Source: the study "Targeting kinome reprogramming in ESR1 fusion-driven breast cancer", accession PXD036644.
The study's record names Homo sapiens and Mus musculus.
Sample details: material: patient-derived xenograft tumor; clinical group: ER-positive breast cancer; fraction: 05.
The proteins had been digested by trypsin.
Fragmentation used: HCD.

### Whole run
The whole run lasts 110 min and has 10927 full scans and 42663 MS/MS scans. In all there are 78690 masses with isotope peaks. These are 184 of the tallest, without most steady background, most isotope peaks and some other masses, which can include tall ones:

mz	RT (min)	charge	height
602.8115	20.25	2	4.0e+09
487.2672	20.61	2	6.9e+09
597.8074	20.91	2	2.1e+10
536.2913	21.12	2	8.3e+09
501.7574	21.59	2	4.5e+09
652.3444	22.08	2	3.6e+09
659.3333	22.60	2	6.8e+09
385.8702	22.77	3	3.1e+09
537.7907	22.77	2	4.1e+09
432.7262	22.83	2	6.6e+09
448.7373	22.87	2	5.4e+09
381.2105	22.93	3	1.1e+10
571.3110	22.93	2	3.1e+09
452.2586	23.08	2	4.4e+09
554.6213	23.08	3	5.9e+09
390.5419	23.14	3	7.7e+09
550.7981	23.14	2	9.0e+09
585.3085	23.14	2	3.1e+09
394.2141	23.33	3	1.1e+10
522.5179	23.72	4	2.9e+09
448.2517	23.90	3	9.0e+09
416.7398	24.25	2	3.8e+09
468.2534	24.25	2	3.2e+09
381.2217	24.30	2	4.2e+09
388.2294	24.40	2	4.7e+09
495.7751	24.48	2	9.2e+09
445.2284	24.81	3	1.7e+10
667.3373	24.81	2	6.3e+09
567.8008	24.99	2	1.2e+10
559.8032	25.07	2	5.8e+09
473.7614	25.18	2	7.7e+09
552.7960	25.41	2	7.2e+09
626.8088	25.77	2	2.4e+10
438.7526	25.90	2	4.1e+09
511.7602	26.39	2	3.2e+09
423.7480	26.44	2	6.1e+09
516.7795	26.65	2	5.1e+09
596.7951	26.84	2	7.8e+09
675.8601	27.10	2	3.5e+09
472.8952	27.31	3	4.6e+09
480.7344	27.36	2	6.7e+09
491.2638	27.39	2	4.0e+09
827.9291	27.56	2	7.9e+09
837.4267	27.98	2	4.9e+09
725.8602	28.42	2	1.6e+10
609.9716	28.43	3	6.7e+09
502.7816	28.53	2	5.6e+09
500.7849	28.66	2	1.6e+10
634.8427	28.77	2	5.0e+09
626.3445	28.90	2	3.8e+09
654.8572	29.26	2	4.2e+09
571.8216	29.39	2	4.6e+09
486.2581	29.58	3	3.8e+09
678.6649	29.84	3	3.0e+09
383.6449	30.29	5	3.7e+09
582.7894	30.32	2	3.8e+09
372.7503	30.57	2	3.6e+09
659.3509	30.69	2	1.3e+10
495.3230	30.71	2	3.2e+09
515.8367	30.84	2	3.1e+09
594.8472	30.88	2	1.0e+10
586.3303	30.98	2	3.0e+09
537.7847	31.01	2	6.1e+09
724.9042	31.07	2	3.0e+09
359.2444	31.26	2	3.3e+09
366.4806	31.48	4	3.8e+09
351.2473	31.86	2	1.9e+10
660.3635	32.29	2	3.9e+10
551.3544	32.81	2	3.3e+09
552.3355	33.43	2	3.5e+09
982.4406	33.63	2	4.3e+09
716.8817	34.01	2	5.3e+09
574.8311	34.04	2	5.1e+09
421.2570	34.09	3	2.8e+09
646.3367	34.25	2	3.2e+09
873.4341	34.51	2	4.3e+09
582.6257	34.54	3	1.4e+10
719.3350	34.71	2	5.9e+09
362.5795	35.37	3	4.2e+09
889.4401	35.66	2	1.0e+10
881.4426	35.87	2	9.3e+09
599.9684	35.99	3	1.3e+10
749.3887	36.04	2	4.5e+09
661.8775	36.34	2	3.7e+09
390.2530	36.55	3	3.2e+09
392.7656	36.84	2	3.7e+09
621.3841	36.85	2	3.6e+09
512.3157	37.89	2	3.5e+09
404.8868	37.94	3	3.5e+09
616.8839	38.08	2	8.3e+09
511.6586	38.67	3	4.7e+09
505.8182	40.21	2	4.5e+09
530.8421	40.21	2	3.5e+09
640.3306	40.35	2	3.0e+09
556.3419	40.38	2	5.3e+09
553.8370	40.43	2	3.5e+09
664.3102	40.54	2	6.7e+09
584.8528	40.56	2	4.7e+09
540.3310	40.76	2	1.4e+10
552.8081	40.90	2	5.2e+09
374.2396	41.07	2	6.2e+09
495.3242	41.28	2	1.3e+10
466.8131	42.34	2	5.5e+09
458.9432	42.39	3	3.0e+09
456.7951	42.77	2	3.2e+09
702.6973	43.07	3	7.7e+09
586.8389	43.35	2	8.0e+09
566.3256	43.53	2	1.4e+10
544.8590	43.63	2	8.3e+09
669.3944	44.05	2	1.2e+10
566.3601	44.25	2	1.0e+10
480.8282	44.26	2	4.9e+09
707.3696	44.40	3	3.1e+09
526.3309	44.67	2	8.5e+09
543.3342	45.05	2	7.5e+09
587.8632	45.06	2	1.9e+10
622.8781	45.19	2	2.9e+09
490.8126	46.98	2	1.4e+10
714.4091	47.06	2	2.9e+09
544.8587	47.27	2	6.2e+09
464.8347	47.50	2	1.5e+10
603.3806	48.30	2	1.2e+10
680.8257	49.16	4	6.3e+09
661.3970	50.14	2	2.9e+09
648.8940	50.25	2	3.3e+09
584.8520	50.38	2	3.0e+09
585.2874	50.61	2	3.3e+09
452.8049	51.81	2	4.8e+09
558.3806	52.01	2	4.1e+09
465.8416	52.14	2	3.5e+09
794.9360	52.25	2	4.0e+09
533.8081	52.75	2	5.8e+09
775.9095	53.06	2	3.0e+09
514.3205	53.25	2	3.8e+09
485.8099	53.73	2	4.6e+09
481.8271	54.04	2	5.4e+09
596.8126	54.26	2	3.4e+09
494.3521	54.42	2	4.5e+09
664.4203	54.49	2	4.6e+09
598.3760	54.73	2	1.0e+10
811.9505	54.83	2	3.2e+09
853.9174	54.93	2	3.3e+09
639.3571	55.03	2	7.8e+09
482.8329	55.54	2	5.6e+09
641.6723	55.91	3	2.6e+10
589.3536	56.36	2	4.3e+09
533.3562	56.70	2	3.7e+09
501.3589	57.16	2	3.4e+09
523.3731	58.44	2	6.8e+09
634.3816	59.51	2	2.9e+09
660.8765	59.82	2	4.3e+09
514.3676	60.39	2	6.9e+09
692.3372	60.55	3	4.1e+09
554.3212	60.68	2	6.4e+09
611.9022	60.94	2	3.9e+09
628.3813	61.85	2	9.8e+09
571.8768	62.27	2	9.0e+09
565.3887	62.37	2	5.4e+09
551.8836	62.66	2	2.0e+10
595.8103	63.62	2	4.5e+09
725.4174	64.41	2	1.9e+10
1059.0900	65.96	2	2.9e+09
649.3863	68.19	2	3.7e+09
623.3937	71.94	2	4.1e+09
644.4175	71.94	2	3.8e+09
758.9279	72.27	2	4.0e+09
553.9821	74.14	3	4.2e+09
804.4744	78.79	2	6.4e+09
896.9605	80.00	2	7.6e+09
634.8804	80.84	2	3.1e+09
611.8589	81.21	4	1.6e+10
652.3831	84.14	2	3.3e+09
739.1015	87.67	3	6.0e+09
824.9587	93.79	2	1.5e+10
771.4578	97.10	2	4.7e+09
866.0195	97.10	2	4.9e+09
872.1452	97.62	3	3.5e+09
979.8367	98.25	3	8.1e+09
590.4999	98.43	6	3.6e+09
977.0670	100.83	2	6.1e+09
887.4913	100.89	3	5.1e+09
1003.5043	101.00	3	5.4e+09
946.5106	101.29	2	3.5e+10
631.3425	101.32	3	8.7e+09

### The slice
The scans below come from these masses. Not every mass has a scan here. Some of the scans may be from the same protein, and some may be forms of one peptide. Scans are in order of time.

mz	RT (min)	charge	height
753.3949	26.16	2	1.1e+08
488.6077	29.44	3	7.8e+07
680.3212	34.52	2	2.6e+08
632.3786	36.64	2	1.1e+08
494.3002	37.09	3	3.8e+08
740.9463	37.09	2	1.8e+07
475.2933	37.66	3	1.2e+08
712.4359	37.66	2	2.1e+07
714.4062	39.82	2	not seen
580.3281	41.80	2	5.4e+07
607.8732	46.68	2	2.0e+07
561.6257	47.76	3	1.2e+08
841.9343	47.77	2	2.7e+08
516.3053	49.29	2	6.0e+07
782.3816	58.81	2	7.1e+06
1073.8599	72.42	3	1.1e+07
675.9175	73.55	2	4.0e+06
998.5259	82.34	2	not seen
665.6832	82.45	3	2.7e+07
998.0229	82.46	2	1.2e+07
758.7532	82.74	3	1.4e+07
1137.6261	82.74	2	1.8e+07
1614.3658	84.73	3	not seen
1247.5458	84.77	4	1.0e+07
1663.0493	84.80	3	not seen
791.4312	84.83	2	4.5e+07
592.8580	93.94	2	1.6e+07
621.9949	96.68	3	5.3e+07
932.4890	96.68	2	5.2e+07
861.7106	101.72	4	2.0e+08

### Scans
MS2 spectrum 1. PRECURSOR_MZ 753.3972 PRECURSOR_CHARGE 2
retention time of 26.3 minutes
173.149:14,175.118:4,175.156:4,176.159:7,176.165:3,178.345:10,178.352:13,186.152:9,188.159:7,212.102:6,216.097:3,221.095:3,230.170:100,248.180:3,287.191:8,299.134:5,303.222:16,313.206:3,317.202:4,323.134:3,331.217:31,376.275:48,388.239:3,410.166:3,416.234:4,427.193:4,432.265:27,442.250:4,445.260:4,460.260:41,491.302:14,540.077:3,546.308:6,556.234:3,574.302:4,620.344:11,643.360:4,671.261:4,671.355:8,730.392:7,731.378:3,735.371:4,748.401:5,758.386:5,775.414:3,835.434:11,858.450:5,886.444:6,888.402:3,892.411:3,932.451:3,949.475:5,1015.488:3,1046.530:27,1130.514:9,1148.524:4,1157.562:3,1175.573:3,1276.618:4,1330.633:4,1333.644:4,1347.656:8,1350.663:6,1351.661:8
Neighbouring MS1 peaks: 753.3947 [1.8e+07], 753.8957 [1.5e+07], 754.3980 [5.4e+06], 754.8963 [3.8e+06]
Leading candidate: (+229.16)-TEPNSQEDK(+229.16)
Posterior probability: 99%
Lower-ranked matches: n/a
Source protein: LIM and calponin homology domains-containing protein 1 (LIMCH1, Q9UPQ0)
Fragment assignments:
mz,ion
212.10,PN internal
216.10,SQ internal
230.17,whole tag
299.13,PNS internal
303.22,a1
331.22,b1
376.28,y1
427.19,PNSQ internal
432.27,a2
442.25,b2-18
460.26,b2
491.30,y2
556.23,PNSQE internal
620.34,y3
643.36,a4
671.26,PNSQED internal
671.36,b4
730.39,y4-18
731.38,y4-17
748.40,y4
758.39,b5
835.43,y5
858.45,a6
886.44,b6
932.45,y6-17
949.48,y6
1015.49,b7
1046.53,y7
1130.51,b8
1157.56,y8-18
1175.57,y8

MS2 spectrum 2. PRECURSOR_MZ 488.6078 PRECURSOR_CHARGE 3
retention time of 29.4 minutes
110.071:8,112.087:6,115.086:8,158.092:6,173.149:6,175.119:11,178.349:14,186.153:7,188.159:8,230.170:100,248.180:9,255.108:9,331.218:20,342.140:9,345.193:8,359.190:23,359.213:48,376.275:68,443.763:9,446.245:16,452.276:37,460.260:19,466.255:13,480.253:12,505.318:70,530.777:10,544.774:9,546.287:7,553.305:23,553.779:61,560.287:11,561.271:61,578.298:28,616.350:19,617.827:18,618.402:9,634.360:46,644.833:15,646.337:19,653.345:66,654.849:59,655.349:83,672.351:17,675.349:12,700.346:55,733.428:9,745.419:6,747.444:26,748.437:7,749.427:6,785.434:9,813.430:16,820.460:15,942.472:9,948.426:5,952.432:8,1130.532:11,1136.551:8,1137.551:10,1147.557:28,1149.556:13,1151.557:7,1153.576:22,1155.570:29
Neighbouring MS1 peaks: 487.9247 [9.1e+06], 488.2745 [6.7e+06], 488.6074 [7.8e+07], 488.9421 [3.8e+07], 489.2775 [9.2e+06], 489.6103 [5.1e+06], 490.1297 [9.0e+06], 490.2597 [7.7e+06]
Leading candidate: (+229.16)-ESDRLEEK(+229.16)
Posterior probability: 99%
Lower-ranked matches: n/a
Source protein: LIM and calponin homology domains-containing protein 1 (LIMCH1, Q9UPQ0)
Fragment assignments:
mz,ion
112.09,R-17 immonium
230.17,whole tag
331.22,a1
359.19,b4^2+
359.21,b1
376.28,y1
443.76,y5-17^2+
446.25,b2
452.28,y5^2+
480.25,b6^2+
505.32,y2
544.77,b7^2+
553.31,y7^2+
561.27,b3
616.35,y3-18
634.36,y3
700.35,b4-17
747.44,y4
813.43,b5-17
942.47,b6-17

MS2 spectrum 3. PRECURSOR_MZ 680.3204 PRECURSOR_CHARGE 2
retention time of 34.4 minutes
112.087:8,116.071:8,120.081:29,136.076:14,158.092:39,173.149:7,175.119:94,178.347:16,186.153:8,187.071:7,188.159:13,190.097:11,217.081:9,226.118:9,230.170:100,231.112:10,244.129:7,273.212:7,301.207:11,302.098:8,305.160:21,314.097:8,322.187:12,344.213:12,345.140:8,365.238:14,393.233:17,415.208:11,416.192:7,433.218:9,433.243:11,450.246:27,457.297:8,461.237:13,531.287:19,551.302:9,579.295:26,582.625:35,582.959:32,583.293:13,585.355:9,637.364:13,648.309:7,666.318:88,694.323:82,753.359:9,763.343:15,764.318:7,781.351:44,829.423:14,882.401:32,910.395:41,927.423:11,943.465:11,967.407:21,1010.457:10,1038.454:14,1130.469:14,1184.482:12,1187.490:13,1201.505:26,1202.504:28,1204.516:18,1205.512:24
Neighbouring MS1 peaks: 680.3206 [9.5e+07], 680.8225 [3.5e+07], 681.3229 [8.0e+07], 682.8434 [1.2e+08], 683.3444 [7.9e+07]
Leading candidate: (+229.16)-YGEDSEQFR
Posterior probability: 99%
Lower-ranked matches: n/a
Source protein: Renin receptor (Atp6ap2, Q9CYN9, Mus musculus)
Fragment assignments:
mz,ion
112.09,R-17 immonium
120.08,F immonium
136.08,Y immonium
158.09,y1-17
175.12,y1
187.07,GE internal
217.08,SE internal
230.17,whole tag
302.10,GED internal
305.16,y2-17
322.19,y2
345.14,SEQ internal
365.24,a1
393.23,b1
433.22,y3-17
551.30,a3
579.30,b3
648.31,y5-18
666.32,y5
694.32,b4
753.36,a5
763.34,b5-18
764.32,y6-17
781.35,b5
882.40,a6
910.40,b6
967.41,y8
1010.46,a7
1038.45,b7

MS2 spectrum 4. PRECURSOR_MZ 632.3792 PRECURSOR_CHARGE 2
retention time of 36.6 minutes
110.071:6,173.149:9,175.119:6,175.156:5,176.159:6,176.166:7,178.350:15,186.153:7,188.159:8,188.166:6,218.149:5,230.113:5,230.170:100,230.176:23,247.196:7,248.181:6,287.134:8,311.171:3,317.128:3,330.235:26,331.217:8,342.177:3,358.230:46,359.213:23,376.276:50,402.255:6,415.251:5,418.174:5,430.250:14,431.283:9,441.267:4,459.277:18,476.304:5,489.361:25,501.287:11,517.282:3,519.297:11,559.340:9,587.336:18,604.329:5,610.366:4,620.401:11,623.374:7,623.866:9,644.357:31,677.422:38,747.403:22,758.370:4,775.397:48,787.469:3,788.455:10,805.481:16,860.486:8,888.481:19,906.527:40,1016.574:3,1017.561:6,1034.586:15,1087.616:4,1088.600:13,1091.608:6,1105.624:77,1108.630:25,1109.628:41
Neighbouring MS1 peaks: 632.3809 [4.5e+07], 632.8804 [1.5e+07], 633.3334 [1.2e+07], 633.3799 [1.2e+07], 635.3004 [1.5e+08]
Leading candidate: (+229.16)-QTQGMIK(+229.16)
Posterior probability: 99%
Lower-ranked matches: n/a
Source protein: Serine protease inhibitor A3K (Serpina3k, P07759, Mus musculus) (or a close relative)
Fragment assignments:
mz,ion
230.11,TQ internal
230.17,whole tag
287.13,TQG internal
317.13,QGM internal
330.24,a1
358.23,b1
376.28,y1
418.17,TQGM internal
431.28,a2
441.27,b2-18
459.28,b2
489.36,y2
559.34,a3
587.34,b3
620.40,y3
623.37,prec-18^2+
623.87,prec-17^2+
644.36,b4
677.42,y4
747.40,a5
758.37,b5-17
775.40,b5
788.46,y5-17
805.48,y5
860.49,a6
888.48,b6
906.53,y6

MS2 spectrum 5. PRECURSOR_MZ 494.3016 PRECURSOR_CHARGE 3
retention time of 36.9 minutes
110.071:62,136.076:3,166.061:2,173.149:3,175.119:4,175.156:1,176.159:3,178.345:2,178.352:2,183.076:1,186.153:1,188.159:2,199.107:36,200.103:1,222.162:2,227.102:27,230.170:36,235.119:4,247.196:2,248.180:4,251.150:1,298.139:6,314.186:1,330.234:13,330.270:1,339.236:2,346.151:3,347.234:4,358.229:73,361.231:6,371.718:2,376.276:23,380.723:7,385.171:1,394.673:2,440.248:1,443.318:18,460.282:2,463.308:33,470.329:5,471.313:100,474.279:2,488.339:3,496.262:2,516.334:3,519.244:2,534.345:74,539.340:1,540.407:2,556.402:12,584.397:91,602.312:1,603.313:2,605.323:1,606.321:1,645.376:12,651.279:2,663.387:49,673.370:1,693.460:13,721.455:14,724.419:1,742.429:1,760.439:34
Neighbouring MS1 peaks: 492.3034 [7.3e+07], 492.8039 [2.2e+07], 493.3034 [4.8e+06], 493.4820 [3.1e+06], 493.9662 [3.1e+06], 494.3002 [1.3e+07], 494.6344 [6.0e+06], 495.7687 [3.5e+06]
Leading candidate: (+229.16)-QILHPEASK(+229.16)
Posterior probability: 99%
Lower-ranked matches: n/a
Source protein: Epithelial splicing regulatory protein 1 (ESRP1, Q6NXG1)
Fragment assignments:
mz,ion
110.07,H immonium
199.11,PE-28 internal
227.10,PE internal
230.17,whole tag
235.12,HP internal
251.15,LH internal
298.14,PEA internal
330.23,a1
358.23,b1
361.23,b4^2+
371.72,y5-18^2+
376.28,y1
380.72,y5^2+
385.17,PEAS internal
440.25,y6-18^2+
443.32,a2
463.31,y2
471.31,b2
474.28,b6^2+
516.33,y3-18
534.35,y3
556.40,a3
584.40,b3
645.38,y4-18
663.39,y4
693.46,a4
721.46,b4
742.43,y5-18
760.44,y5

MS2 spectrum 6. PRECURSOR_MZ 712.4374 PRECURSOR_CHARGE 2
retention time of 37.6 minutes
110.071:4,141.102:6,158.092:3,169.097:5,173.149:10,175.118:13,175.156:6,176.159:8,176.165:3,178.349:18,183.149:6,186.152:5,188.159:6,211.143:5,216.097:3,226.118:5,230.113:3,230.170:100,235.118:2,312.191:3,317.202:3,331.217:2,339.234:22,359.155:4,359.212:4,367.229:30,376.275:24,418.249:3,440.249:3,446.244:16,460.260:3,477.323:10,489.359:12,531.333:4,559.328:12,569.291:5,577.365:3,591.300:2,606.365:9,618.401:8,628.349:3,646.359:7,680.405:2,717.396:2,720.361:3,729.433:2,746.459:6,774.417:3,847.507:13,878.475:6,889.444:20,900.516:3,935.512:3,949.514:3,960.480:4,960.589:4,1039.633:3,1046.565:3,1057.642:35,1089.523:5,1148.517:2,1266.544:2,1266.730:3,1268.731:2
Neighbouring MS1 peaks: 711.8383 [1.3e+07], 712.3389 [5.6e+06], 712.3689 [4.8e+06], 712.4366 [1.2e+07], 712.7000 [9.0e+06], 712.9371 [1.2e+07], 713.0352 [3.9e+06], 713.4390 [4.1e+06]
Leading candidate: (+229.16)-HPLTQELK(+229.16)
Posterior probability: 99%
Lower-ranked matches: n/a
Source protein: Small ribosomal subunit protein bS6m (MRPS6, P82932)
Fragment assignments:
mz,ion
110.07,H immonium
230.17,whole tag
312.19,PLT internal
339.23,a1
359.16,TQE internal
367.23,b1
376.28,y1
440.25,PLTQ internal
489.36,y2
569.29,PLTQE internal
577.37,b3
618.40,y3
729.43,y4-17
746.46,y4
847.51,y5
935.51,b6
960.59,y6
1039.63,y7-18
1057.64,y7

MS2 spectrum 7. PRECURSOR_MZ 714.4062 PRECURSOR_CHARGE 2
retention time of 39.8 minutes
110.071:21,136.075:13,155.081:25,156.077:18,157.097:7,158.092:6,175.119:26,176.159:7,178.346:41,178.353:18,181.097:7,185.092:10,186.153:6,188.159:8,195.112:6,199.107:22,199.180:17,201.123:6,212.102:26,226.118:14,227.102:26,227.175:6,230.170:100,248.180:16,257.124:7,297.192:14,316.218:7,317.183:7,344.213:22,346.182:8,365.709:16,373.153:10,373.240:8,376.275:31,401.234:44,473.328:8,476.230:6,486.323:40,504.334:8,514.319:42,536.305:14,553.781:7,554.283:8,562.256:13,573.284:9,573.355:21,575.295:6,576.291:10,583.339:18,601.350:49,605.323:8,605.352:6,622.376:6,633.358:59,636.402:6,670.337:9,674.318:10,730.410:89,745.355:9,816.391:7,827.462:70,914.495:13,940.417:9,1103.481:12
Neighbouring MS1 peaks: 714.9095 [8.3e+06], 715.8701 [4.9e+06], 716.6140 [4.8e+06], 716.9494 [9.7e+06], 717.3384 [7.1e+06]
Leading candidate: (+229.16)-NGLSPPPC(+57.02)K(+229.16)
Posterior probability: 99%
Lower-ranked matches: n/a
Source protein: Epithelial splicing regulatory protein 1 (ESRP1, Q6NXG1)
Fragment assignments:
mz,ion
157.10,SP-28 internal
185.09,SP internal
195.11,PP internal
201.12,LS internal
230.17,whole tag
316.22,a1
344.21,b1
365.71,y4^2+
373.24,a2
376.28,y1
401.23,b2
486.32,a3
514.32,b3
536.31,y2
573.36,a4
583.34,b4-18
601.35,b4
633.36,y3
730.41,y4
827.46,y5
914.50,y6

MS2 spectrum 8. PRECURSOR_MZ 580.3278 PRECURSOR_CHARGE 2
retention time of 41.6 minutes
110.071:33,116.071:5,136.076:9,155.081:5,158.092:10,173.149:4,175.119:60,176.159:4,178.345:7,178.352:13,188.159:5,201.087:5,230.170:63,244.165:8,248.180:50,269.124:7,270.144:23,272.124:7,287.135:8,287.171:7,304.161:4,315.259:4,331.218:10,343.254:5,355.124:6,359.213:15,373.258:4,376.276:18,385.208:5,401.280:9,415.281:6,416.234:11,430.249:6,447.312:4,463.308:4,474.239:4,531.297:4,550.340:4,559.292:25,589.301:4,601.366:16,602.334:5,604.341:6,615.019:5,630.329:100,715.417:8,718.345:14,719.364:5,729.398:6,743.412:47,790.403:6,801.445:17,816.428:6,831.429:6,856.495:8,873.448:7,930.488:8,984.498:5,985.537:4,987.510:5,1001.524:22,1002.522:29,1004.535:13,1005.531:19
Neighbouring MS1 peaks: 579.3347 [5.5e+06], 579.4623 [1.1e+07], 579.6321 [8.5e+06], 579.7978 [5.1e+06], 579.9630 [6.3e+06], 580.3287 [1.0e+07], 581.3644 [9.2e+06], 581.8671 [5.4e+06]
Leading candidate: (+229.16)-EAEALIER
Posterior probability: 99%
Lower-ranked matches: n/a
Source protein: Vacuolar protein sorting-associated protein 52 homolog (VPS52, Q8N1B4)
Fragment assignments:
mz,ion
158.09,y1-17
175.12,y1
230.17,whole tag
272.12,AEA internal
287.14,y2-17
304.16,y2
331.22,a1
359.21,b1
385.21,AEAL internal
430.25,b2
531.30,a3
559.29,b3
601.37,y5
602.33,a4
630.33,b4
715.42,a5
743.41,b5
801.45,y7
856.50,b6
985.54,b7

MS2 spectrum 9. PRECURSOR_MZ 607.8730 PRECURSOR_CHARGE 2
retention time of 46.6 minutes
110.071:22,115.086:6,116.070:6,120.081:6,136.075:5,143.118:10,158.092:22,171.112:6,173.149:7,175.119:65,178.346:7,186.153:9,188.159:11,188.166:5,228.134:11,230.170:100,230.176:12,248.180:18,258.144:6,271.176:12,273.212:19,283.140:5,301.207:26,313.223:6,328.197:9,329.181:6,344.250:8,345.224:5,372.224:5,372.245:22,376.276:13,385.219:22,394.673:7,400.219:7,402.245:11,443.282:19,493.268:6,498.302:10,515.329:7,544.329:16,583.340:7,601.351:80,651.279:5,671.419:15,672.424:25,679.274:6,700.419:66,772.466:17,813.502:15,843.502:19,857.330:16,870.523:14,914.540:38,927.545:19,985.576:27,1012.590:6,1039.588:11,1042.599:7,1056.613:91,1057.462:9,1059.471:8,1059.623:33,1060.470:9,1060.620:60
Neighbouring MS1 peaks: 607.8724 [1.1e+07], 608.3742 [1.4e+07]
Leading candidate: (+229.16)-AAATGVIGGIR
Posterior probability: 99%
Lower-ranked matches: n/a
Source protein: Serine protease inhibitor A3K (Serpina3k, P07759, Mus musculus)
Fragment assignments:
mz,ion
143.12,IG-28 internal
158.09,y1-17
171.11,IG internal
175.12,y1
228.13,IGG internal
230.17,whole tag
258.14,TGV internal
271.18,y2-17
273.21,a1
301.21,b1
328.20,y3-17
329.18,ATGV internal
344.25,a2
345.22,y3
372.25,b2
385.22,y4-17
402.25,y4
443.28,b3
498.30,y5-17
515.33,y5
544.33,b4
583.34,b5-18
601.35,b5
671.42,y7
672.42,a6
700.42,b6
772.47,y8
813.50,b7
843.50,y9
870.52,b8
914.54,y10
927.55,b9

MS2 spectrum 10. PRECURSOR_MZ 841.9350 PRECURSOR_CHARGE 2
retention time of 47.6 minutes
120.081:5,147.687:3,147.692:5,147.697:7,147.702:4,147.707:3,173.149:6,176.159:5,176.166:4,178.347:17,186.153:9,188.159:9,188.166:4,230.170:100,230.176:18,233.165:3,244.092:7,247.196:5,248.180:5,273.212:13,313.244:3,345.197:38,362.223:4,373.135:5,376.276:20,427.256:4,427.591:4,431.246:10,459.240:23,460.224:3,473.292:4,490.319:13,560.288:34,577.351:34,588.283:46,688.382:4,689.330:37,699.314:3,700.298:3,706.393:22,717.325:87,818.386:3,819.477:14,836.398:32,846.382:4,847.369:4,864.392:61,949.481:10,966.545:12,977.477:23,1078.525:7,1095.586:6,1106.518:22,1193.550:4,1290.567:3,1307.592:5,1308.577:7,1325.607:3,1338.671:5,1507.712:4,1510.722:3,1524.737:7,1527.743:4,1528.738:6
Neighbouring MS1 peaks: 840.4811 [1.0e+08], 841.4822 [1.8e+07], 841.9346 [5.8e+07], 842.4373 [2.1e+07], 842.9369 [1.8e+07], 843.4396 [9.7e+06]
Leading candidate: (+229.16)-DNEEFLESNK(+229.16)
Posterior probability: 99%
Lower-ranked matches: n/a
Source protein: Ceruloplasmin (Cp, Q61147, Mus musculus)
Fragment assignments:
mz,ion
120.08,F immonium
230.17,whole tag
244.09,NE internal
345.20,b1
373.14,NEE internal
376.28,y1
431.25,a2
459.24,b2
473.29,y2-17
490.32,y2
560.29,a3
577.35,y3
588.28,b3
688.38,y4-18
689.33,a4
699.31,b4-18
700.30,b4-17
706.39,y4
717.33,b4
819.48,y5
836.40,a5
846.38,b5-18
847.37,b5-17
864.39,b5
949.48,a6
966.55,y6
977.48,b6
1078.53,a7
1095.59,y7
1106.52,b7
1193.55,b8
1290.57,b9-17
1307.59,b9
1338.67,y9

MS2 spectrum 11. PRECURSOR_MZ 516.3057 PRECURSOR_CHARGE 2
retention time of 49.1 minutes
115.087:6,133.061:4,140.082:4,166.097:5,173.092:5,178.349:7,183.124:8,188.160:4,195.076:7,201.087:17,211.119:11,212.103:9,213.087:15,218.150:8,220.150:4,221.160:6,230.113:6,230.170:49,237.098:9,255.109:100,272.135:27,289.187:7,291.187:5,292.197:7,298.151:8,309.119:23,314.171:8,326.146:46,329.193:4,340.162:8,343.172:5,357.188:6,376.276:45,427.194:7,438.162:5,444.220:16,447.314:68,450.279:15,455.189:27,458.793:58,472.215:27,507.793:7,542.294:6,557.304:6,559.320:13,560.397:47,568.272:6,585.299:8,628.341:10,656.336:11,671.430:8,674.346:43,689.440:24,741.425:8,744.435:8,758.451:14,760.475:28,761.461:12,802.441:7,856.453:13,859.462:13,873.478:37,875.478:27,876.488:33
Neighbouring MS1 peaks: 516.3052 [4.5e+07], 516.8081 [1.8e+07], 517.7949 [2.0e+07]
Leading candidate: (+42.01)-MGQLIAK(+229.16)
Posterior probability: 75%
Lower-ranked matches: n/a
Source protein: Putative ADP-ribosylation factor-like protein 5C (ARL5C, A6NH57), if the peptide is right
Fragment assignments:
mz,ion
230.17,whole tag
376.28,y1
447.31,y2
455.19,b4-17
472.22,b4
507.79,prec-17^2+
560.40,y3
568.27,b5-17
585.30,b5
628.34,a6
656.34,b6

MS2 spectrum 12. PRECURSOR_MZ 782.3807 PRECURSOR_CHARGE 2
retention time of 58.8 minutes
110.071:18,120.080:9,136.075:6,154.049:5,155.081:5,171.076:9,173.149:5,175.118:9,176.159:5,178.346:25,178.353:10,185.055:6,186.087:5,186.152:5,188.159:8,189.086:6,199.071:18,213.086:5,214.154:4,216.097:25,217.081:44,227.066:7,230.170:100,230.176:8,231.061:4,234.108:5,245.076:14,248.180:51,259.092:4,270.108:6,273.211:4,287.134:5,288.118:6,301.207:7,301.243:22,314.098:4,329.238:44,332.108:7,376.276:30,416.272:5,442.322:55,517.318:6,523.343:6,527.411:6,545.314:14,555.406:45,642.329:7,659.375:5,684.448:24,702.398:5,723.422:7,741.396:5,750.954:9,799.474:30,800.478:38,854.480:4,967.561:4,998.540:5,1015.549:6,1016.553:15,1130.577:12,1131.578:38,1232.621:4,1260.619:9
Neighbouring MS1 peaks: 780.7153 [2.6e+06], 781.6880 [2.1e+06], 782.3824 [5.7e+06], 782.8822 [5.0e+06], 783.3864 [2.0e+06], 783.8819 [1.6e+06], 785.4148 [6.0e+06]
Leading candidate: (+229.16)-VLIEDTDDEANT
Posterior probability: 99%
Lower-ranked matches: n/a
Source protein: Solute carrier family 53 member 1 (XPR1, Q9UBH6)
Fragment assignments:
mz,ion
216.10,y2-18
217.08,y2-17
230.17,whole tag
234.11,y2
287.13,y3-18
288.12,y3-17
301.24,a1
314.10,DTD-18 internal
329.24,b1
332.11,DTD internal
442.32,b2
527.41,a3
555.41,b3
684.45,b4
799.47,b5
1015.55,b7
1130.58,b8

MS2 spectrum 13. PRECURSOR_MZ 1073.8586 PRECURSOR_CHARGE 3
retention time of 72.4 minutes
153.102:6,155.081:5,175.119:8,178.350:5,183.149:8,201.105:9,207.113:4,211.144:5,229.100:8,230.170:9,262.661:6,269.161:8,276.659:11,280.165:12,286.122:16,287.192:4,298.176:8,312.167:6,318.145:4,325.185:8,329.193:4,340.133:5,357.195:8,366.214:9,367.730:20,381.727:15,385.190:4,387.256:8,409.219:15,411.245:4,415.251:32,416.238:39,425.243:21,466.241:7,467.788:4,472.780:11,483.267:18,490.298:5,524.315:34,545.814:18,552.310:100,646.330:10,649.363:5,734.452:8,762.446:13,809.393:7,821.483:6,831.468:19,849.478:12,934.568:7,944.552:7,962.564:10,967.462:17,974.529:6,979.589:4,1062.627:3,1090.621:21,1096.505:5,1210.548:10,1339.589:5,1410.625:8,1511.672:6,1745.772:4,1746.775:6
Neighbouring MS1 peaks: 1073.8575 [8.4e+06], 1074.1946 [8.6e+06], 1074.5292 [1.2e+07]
Leading candidate: (+229.16)-GQHPLSIQPMGVSFTAENEGTYYGPPGR
Posterior probability: 99%
Lower-ranked matches: n/a
Source protein: Ceruloplasmin (Cp, Q61147, Mus musculus)
Fragment assignments:
mz,ion
155.08,GP internal
175.12,y1
183.15,PL-28 internal
201.11,PM-28 internal
211.14,PL internal
229.10,PM internal
230.17,whole tag
276.66,b3^2+
280.17,PLS-18 internal
286.12,PMG internal
287.19,b1
298.18,PLS internal
312.17,y3-17
318.15,YGP internal
325.19,b4^2+
329.19,y3
381.73,b5^2+
385.19,PMGV internal
387.26,a2
409.22,y4-17
415.25,b2
416.24,b6-18^2+
425.24,b6^2+
466.24,y5-17
472.78,b7-18^2+
483.27,y5
524.32,a3
545.81,b8^2+
552.31,b3
646.33,y6
649.36,b4
734.45,a5
762.45,b5
809.39,y7
821.48,a6
831.47,b6-18
849.48,b6
934.57,a7
944.55,b7-18
962.56,b7
967.46,y9
1062.63,a8
1090.62,b8
1096.51,y10
1210.55,y11
1339.59,y12
1410.63,y13
1511.67,y14
1745.77,y16
1746.78,y16 13C

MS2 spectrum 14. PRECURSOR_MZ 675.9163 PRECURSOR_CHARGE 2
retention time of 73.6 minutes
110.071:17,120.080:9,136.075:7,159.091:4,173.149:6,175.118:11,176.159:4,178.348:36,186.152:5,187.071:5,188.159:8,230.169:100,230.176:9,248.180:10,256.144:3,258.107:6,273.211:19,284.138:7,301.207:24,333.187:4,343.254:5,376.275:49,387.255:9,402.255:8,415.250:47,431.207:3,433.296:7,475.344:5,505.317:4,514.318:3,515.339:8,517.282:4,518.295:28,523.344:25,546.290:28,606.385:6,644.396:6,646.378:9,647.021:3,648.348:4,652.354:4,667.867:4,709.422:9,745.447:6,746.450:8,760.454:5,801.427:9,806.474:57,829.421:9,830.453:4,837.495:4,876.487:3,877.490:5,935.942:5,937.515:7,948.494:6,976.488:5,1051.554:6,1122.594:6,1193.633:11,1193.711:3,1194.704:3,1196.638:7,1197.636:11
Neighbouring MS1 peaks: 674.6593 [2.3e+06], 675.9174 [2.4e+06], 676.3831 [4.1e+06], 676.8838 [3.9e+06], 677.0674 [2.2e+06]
Leading candidate: (+229.16)-ATIMVMVK(+229.16)
Posterior probability: 99%
Lower-ranked matches: n/a
Source protein: Renin receptor (Atp6ap2, Q9CYN9, Mus musculus)
Fragment assignments:
mz,ion
230.17,whole tag
273.21,a1
301.21,b1
376.28,y1
402.26,b2
475.34,y2
515.34,b3
606.39,y3
646.38,b4
745.45,b5
876.49,b6

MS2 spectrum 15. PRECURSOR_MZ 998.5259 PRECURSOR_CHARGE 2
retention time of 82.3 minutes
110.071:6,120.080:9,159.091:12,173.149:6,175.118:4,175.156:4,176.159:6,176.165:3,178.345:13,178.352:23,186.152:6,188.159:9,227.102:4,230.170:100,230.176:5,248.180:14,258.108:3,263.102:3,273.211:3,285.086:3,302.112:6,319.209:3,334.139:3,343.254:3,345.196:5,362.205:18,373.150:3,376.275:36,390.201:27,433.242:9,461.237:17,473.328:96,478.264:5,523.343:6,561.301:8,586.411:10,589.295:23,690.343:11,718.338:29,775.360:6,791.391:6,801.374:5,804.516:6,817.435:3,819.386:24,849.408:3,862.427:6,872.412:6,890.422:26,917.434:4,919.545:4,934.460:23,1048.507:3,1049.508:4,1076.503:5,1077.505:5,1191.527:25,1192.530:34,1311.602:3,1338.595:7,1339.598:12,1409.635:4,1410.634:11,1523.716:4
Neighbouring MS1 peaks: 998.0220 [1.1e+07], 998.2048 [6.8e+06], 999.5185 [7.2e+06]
Leading candidate: (+229.16)-C(+57.02)AQETAWDFALPK(+229.16) with an M+1 precursor
Posterior probability: 99%
Lower-ranked matches: n/a
Source protein: Calcium uptake protein 1, mitochondrial (MICU1, Q9BPX6)
Fragment assignments:
mz,ion
120.08,F immonium
159.09,W immonium
230.17,whole tag
258.11,QE internal
263.10,DF internal
302.11,WD internal
334.14,DFA internal
362.21,a1
373.15,AWD internal
376.28,y1
390.20,b1
433.24,a2
461.24,b2
473.33,y2
561.30,a3
586.41,y3
589.30,b3
690.34,a4
718.34,b4
791.39,a5
801.37,b5-18
804.52,y5
819.39,b5
862.43,a6
872.41,b6-18
890.42,b6
919.55,y6
1048.51,a7
1049.51,a7 13C
1076.50,b7
1077.51,b7 13C
1191.53,b8
1192.53,b8 13C
1338.60,b9
1339.60,b9 13C
1409.64,b10
1410.63,b10 13C

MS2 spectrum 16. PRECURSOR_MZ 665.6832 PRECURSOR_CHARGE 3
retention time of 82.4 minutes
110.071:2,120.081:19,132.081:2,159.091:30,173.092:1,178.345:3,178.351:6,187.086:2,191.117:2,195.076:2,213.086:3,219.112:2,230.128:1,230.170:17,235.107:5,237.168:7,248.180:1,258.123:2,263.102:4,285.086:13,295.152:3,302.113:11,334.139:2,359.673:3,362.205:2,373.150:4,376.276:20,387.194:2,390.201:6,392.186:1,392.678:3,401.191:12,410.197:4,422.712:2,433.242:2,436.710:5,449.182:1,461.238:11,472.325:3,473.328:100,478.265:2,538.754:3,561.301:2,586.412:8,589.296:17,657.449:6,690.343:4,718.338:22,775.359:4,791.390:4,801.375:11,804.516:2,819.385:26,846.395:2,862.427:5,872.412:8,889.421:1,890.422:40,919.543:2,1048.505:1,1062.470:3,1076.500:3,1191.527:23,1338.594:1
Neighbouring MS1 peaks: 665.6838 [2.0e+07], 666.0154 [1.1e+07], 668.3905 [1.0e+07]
Leading candidate: (+229.16)-C(+57.02)AQETAWDFALPK(+229.16)
Posterior probability: 99%
Lower-ranked matches: n/a
Source protein: Calcium uptake protein 1, mitochondrial (MICU1, Q9BPX6)
Fragment assignments:
mz,ion
120.08,F immonium
159.09,W immonium
173.09,TA internal
191.12,FA-28 internal
219.11,FA internal
230.13,AW-28 internal
230.17,whole tag
235.11,DF-28 internal
237.17,y2^2+
258.12,AW internal
263.10,DF internal
302.11,WD internal
334.14,DFA internal
362.21,a1
373.15,AWD internal
376.28,y1
390.20,b1
433.24,a2
449.18,WDF internal
461.24,b2
473.33,y2
561.30,a3
586.41,y3
589.30,b3
657.45,y4
690.34,a4
718.34,b4
791.39,a5
801.38,b5-18
804.52,y5
819.39,b5
862.43,a6
872.41,b6-18
890.42,b6
919.54,y6
1048.51,a7
1076.50,b7
1191.53,b8
1338.59,b9

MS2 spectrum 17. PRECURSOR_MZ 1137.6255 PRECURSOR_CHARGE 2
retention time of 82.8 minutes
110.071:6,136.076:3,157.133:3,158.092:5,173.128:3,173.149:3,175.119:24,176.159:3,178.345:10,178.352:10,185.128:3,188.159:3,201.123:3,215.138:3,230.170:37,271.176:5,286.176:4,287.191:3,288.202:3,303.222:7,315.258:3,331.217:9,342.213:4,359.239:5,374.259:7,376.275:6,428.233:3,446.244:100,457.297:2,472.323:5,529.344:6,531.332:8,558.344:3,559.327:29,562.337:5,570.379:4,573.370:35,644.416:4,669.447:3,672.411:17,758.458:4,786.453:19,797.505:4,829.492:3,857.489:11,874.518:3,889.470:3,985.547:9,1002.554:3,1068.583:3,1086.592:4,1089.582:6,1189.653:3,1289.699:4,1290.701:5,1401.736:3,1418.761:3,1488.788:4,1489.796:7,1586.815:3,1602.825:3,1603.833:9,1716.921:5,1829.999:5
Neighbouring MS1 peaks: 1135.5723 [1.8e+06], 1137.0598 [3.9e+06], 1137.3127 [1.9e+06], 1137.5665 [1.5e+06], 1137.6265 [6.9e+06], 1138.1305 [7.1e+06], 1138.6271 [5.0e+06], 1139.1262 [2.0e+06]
Leading candidate: (+229.16)-TDILNAQTVSLSNDTIAIR
Posterior probability: 99%
Lower-ranked matches: n/a
Source protein: Intraflagellar transport protein 80 homolog (IFT80, Q9P2H3)
Fragment assignments:
mz,ion
157.13,IA-28 internal
158.09,y1-17
173.13,TV-28 internal
175.12,y1
185.13,IA internal
201.12,TV internal
215.14,TI internal
230.17,whole tag
271.18,y2-17
286.18,TIA internal
288.20,y2
303.22,a1
331.22,b1
342.21,y3-17
359.24,y3
428.23,b2-18
446.24,b2
472.32,y4
531.33,a3
559.33,b3
573.37,y5
644.42,a4
672.41,b4
758.46,a5
786.45,b5
829.49,a6
857.49,b6
889.47,y8
985.55,b7
1002.55,y9
1068.58,b8-18
1086.59,b8
1089.58,y10
1289.70,y12
1290.70,y12 13C
1488.79,y14
1602.83,y15

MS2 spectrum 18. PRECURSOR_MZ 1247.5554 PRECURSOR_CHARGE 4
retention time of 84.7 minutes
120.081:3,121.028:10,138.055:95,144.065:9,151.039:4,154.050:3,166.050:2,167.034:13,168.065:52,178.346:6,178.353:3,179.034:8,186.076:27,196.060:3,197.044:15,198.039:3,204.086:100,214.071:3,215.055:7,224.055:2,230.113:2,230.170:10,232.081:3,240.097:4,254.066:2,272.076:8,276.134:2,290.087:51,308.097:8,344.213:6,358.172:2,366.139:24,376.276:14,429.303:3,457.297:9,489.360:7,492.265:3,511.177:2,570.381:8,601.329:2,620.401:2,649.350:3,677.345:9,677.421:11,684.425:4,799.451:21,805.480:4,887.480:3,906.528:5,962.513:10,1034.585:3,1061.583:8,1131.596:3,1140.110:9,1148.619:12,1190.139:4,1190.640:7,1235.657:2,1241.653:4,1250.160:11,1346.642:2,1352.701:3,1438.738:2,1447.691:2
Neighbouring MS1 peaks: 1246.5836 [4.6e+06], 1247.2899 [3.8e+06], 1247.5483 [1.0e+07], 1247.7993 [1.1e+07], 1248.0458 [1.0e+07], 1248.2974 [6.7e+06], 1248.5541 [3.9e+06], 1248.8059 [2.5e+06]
Leading candidate: no reliable match

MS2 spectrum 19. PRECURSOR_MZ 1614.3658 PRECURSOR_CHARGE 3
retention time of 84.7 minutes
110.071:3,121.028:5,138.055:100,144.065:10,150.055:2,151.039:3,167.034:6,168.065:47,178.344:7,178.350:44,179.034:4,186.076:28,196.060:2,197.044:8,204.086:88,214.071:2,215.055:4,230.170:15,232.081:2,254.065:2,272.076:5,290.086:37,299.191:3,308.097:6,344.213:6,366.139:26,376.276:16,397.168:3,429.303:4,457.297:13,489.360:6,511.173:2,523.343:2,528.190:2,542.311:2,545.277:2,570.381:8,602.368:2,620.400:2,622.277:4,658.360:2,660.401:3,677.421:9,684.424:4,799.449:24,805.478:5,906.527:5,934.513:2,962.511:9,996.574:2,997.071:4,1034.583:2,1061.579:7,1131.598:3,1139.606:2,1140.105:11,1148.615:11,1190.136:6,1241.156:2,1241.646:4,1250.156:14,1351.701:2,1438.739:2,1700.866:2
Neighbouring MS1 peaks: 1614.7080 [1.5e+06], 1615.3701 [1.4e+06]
Leading candidate: (+229.16)-NLINDYVSN(+2543.85)QTQGMIK(+229.16) with an M+1 precursor
Posterior probability: 90%
Lower-ranked matches: n/a
Source protein: Serine protease inhibitor A3K (Serpina3k, P07759, Mus musculus)
Fragment assignments:
mz,ion
138.06,ox HexNAc fragment
144.07,ox HexNAc fragment
168.07,ox HexNAc-2H2O
186.08,ox HexNAc-H2O
204.09,ox HexNAc
230.17,whole tag
290.09,ox NeuGc-H2O
308.10,ox NeuGc
344.21,b1
366.14,ox HexHexNAc
376.28,y1
429.30,a2
457.30,b2
489.36,y2
528.19,ox Hex2HexNAc
570.38,b3
620.40,y3
660.40,y4-17
677.42,y4
684.42,b4
799.45,b5
805.48,y5
906.53,y6
934.51,a6
962.51,b6
1034.58,y7
1061.58,b7
1148.62,b8
1250.16,Y1^2+
1351.70,Y2^2+

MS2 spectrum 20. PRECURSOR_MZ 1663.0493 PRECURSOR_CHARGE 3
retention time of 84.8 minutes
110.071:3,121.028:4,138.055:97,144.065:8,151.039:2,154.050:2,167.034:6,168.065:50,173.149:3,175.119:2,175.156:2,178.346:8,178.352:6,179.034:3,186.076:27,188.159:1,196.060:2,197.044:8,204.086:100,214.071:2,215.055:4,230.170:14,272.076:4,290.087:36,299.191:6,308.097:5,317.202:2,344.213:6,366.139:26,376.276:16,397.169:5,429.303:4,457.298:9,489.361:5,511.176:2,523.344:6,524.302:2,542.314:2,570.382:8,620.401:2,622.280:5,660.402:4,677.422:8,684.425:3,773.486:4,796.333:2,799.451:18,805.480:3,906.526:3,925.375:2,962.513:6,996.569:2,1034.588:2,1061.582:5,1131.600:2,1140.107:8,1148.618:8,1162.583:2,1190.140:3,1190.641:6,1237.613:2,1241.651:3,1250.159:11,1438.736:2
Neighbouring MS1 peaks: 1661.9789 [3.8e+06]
Leading candidate: none found

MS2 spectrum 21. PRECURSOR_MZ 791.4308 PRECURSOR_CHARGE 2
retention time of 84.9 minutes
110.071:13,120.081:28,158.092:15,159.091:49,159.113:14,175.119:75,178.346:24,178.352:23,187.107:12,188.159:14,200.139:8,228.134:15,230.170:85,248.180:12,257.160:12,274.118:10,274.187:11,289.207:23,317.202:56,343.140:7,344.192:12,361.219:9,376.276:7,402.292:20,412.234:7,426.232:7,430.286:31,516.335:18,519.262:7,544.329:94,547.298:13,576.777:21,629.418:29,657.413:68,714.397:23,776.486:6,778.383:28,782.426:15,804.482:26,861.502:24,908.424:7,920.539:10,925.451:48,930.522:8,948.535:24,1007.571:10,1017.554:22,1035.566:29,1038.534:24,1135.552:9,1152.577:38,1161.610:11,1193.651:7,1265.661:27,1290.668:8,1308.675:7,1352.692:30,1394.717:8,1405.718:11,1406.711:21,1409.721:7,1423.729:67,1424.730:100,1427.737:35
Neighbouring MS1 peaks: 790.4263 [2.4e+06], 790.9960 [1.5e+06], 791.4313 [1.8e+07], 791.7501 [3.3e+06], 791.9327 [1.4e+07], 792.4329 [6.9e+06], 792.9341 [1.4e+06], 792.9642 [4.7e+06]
Leading candidate: (+229.16)-SLNIFGSSWSVR
Posterior probability: 99%
Lower-ranked matches: n/a
Source protein: V-type proton ATPase 116 kDa subunit a 1 (ATP6V0A1, Q93050)
Fragment assignments:
mz,ion
120.08,F immonium
158.09,y1-17
159.09,W immonium
159.11,SV-28 internal
175.12,y1
187.11,SV internal
200.14,LN-28 internal
228.13,LN internal
230.17,whole tag
257.16,y2-17
274.12,SW internal
274.19,y2
289.21,a1
317.20,b1
344.19,y3-17
361.22,y3
402.29,a2
430.29,b2
516.34,a3
544.33,b3
547.30,y4
629.42,a4
657.41,b4
776.49,a5
778.38,y7
782.43,prec-18^2+
804.48,b5
861.50,b6
908.42,y8-17
920.54,a7
925.45,y8
930.52,b7-18
948.54,b7
1007.57,a8
1017.55,b8-18
1035.57,b8
1038.53,y9
1135.55,y10-17
1152.58,y10
1265.66,y11
1290.67,b10-18
1308.68,b10

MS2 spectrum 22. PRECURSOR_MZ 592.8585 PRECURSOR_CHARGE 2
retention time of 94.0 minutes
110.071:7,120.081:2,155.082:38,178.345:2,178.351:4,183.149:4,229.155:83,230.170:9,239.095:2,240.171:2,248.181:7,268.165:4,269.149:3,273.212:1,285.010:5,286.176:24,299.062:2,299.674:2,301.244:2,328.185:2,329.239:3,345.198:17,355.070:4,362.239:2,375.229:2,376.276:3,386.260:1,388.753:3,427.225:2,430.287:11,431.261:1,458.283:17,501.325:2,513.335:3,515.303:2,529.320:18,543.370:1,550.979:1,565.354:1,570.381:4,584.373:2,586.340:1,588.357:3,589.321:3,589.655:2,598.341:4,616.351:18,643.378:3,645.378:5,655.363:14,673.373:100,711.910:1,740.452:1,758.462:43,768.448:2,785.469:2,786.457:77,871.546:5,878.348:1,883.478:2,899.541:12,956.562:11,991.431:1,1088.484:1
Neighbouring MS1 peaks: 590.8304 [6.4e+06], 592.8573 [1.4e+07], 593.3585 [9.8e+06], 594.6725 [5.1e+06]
Leading candidate: (+229.16)-DIASGLIGPL
Posterior probability: 95%
Lower-ranked matches: n/a
Source protein: Ceruloplasmin (Cp, Q61147, Mus musculus) (or a close relative)
Fragment assignments:
mz,ion
155.08,GP internal
229.16,y2
230.17,whole tag
268.17,y3-18
286.18,y3
345.20,b1
430.29,a2
458.28,b2
501.33,a3
529.32,b3
588.36,a4
598.34,b4-18
616.35,b4
645.38,a5
655.36,b5-18
673.37,b5
758.46,a6
768.45,b6-18
786.46,b6
871.55,a7
899.54,b7
956.56,b8

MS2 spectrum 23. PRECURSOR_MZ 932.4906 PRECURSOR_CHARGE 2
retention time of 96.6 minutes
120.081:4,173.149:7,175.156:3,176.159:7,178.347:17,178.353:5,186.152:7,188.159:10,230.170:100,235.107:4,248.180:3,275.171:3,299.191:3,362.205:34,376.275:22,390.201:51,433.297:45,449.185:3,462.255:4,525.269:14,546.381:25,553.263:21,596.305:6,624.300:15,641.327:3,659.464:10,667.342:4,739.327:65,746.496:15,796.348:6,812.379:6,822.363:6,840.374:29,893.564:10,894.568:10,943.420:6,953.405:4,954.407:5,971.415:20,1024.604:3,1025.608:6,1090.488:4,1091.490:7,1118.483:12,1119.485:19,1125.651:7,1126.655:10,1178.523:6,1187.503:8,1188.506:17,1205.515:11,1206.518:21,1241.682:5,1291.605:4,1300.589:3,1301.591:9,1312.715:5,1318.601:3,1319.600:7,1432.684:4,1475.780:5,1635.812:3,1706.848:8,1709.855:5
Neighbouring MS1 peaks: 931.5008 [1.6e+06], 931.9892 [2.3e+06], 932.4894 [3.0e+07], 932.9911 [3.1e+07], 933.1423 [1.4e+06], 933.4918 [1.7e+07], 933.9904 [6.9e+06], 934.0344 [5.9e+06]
Leading candidate: (+229.16)-C(+57.02)YADTMFSLLGK(+229.16)
Posterior probability: 99%
Lower-ranked matches: n/a
Source protein: Thiopurine S-methyltransferase (TPMT, P51580)
Fragment assignments:
mz,ion
120.08,F immonium
230.17,whole tag
235.11,YA internal
362.21,a1
376.28,y1
390.20,b1
433.30,y2
525.27,a2
546.38,y3
553.26,b2
596.31,a3
624.30,b3
659.46,y4
739.33,b4
746.50,y5
812.38,a5
822.36,b5-18
840.37,b5
893.56,y6
894.57,y6 13C
943.42,a6
953.41,b6-18
954.41,b6-18 13C
971.42,b6
1024.60,y7
1090.49,a7
1118.48,b7
1125.65,y8
1187.50,b8-18
1205.52,b8
1300.59,b9-18
1318.60,b9

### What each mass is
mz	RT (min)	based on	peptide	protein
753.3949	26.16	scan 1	(+229.16)-TEPNSQEDK(+229.16)	LIMCH1
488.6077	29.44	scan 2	(+229.16)-ESDRLEEK(+229.16)	LIMCH1
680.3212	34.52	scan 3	(+229.16)-YGEDSEQFR	Atp6ap2
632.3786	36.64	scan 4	(+229.16)-QTQGMIK(+229.16)	Serpina3k (or a close relative)
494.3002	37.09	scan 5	(+229.16)-QILHPEASK(+229.16)	ESRP1
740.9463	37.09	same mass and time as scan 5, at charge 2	(+229.16)-QILHPEASK(+229.16)	ESRP1
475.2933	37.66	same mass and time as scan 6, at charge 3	(+229.16)-HPLTQELK(+229.16)	MRPS6
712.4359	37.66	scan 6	(+229.16)-HPLTQELK(+229.16)	MRPS6
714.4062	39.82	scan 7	(+229.16)-NGLSPPPC(+57.02)K(+229.16)	ESRP1
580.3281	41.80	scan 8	(+229.16)-EAEALIER	VPS52
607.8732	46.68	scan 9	(+229.16)-AAATGVIGGIR	Serpina3k
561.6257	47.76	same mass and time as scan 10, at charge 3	(+229.16)-DNEEFLESNK(+229.16)	Cp
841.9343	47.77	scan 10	(+229.16)-DNEEFLESNK(+229.16)	Cp
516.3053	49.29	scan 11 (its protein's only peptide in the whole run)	(+42.01)-MGQLIAK(+229.16) (uncertain)	ARL5C, if the peptide is right (rests on one peptide)
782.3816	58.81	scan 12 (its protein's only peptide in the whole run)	(+229.16)-VLIEDTDDEANT	XPR1 (rests on one peptide)
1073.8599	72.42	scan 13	(+229.16)-GQHPLSIQPMGVSFTAENEGTYYGPPGR	Cp
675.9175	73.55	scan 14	(+229.16)-ATIMVMVK(+229.16)	Atp6ap2
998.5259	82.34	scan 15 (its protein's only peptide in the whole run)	(+229.16)-C(+57.02)AQETAWDFALPK(+229.16) with an M+1 precursor	MICU1 (rests on one peptide)
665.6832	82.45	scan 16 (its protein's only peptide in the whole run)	(+229.16)-C(+57.02)AQETAWDFALPK(+229.16)	MICU1 (rests on one peptide)
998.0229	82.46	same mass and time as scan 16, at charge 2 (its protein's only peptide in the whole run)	(+229.16)-C(+57.02)AQETAWDFALPK(+229.16)	MICU1 (rests on one peptide)
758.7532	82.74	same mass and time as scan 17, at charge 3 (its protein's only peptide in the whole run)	(+229.16)-TDILNAQTVSLSNDTIAIR	IFT80 (rests on one peptide)
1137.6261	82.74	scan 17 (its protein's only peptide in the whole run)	(+229.16)-TDILNAQTVSLSNDTIAIR	IFT80 (rests on one peptide)
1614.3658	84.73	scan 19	(+229.16)-NLINDYVSN(+2543.85)QTQGMIK(+229.16) with an M+1 precursor	Serpina3k
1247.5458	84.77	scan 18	not assigned	-
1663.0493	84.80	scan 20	not assigned	-
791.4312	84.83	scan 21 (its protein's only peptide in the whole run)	(+229.16)-SLNIFGSSWSVR	ATP6V0A1 (rests on one peptide)
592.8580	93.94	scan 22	(+229.16)-DIASGLIGPL	Cp (or a close relative)
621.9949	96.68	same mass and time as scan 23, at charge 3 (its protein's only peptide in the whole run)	(+229.16)-C(+57.02)YADTMFSLLGK(+229.16)	TPMT (rests on one peptide)
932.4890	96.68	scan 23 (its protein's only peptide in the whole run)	(+229.16)-C(+57.02)YADTMFSLLGK(+229.16)	TPMT (rests on one peptide)
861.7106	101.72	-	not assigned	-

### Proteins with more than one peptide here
- Scans 1 and 2: 2 peptides of LIM and calponin homology domains-containing protein 1 (LIMCH1, Q9UPQ0). These scans cover residues 633-641 and 889-896 of its 1083 residues.
- Scans 3 and 14: 2 peptides of Renin receptor (Atp6ap2, Q9CYN9, Mus musculus). These scans cover residues 75-82 and 227-235 of its 350 residues.
- Scans 4, 9 and 19: 3 peptides of Serine protease inhibitor A3K (Serpina3k, P07759, Mus musculus). These scans cover residues 177-192 and 373-383 of its 418 residues. 1 of the peptides could also come from a close relative.
- Scans 5 and 7: 2 peptides of Epithelial splicing regulatory protein 1 (ESRP1, Q6NXG1). These scans cover residues 116-124 and 540-548 of its 681 residues.
- Scans 10, 13 and 22: 3 peptides of Ceruloplasmin (Cp, Q61147, Mus musculus). These scans cover residues 187-196, 468-495 and 943-952 of its 1061 residues. 1 of the peptides could also come from a close relative.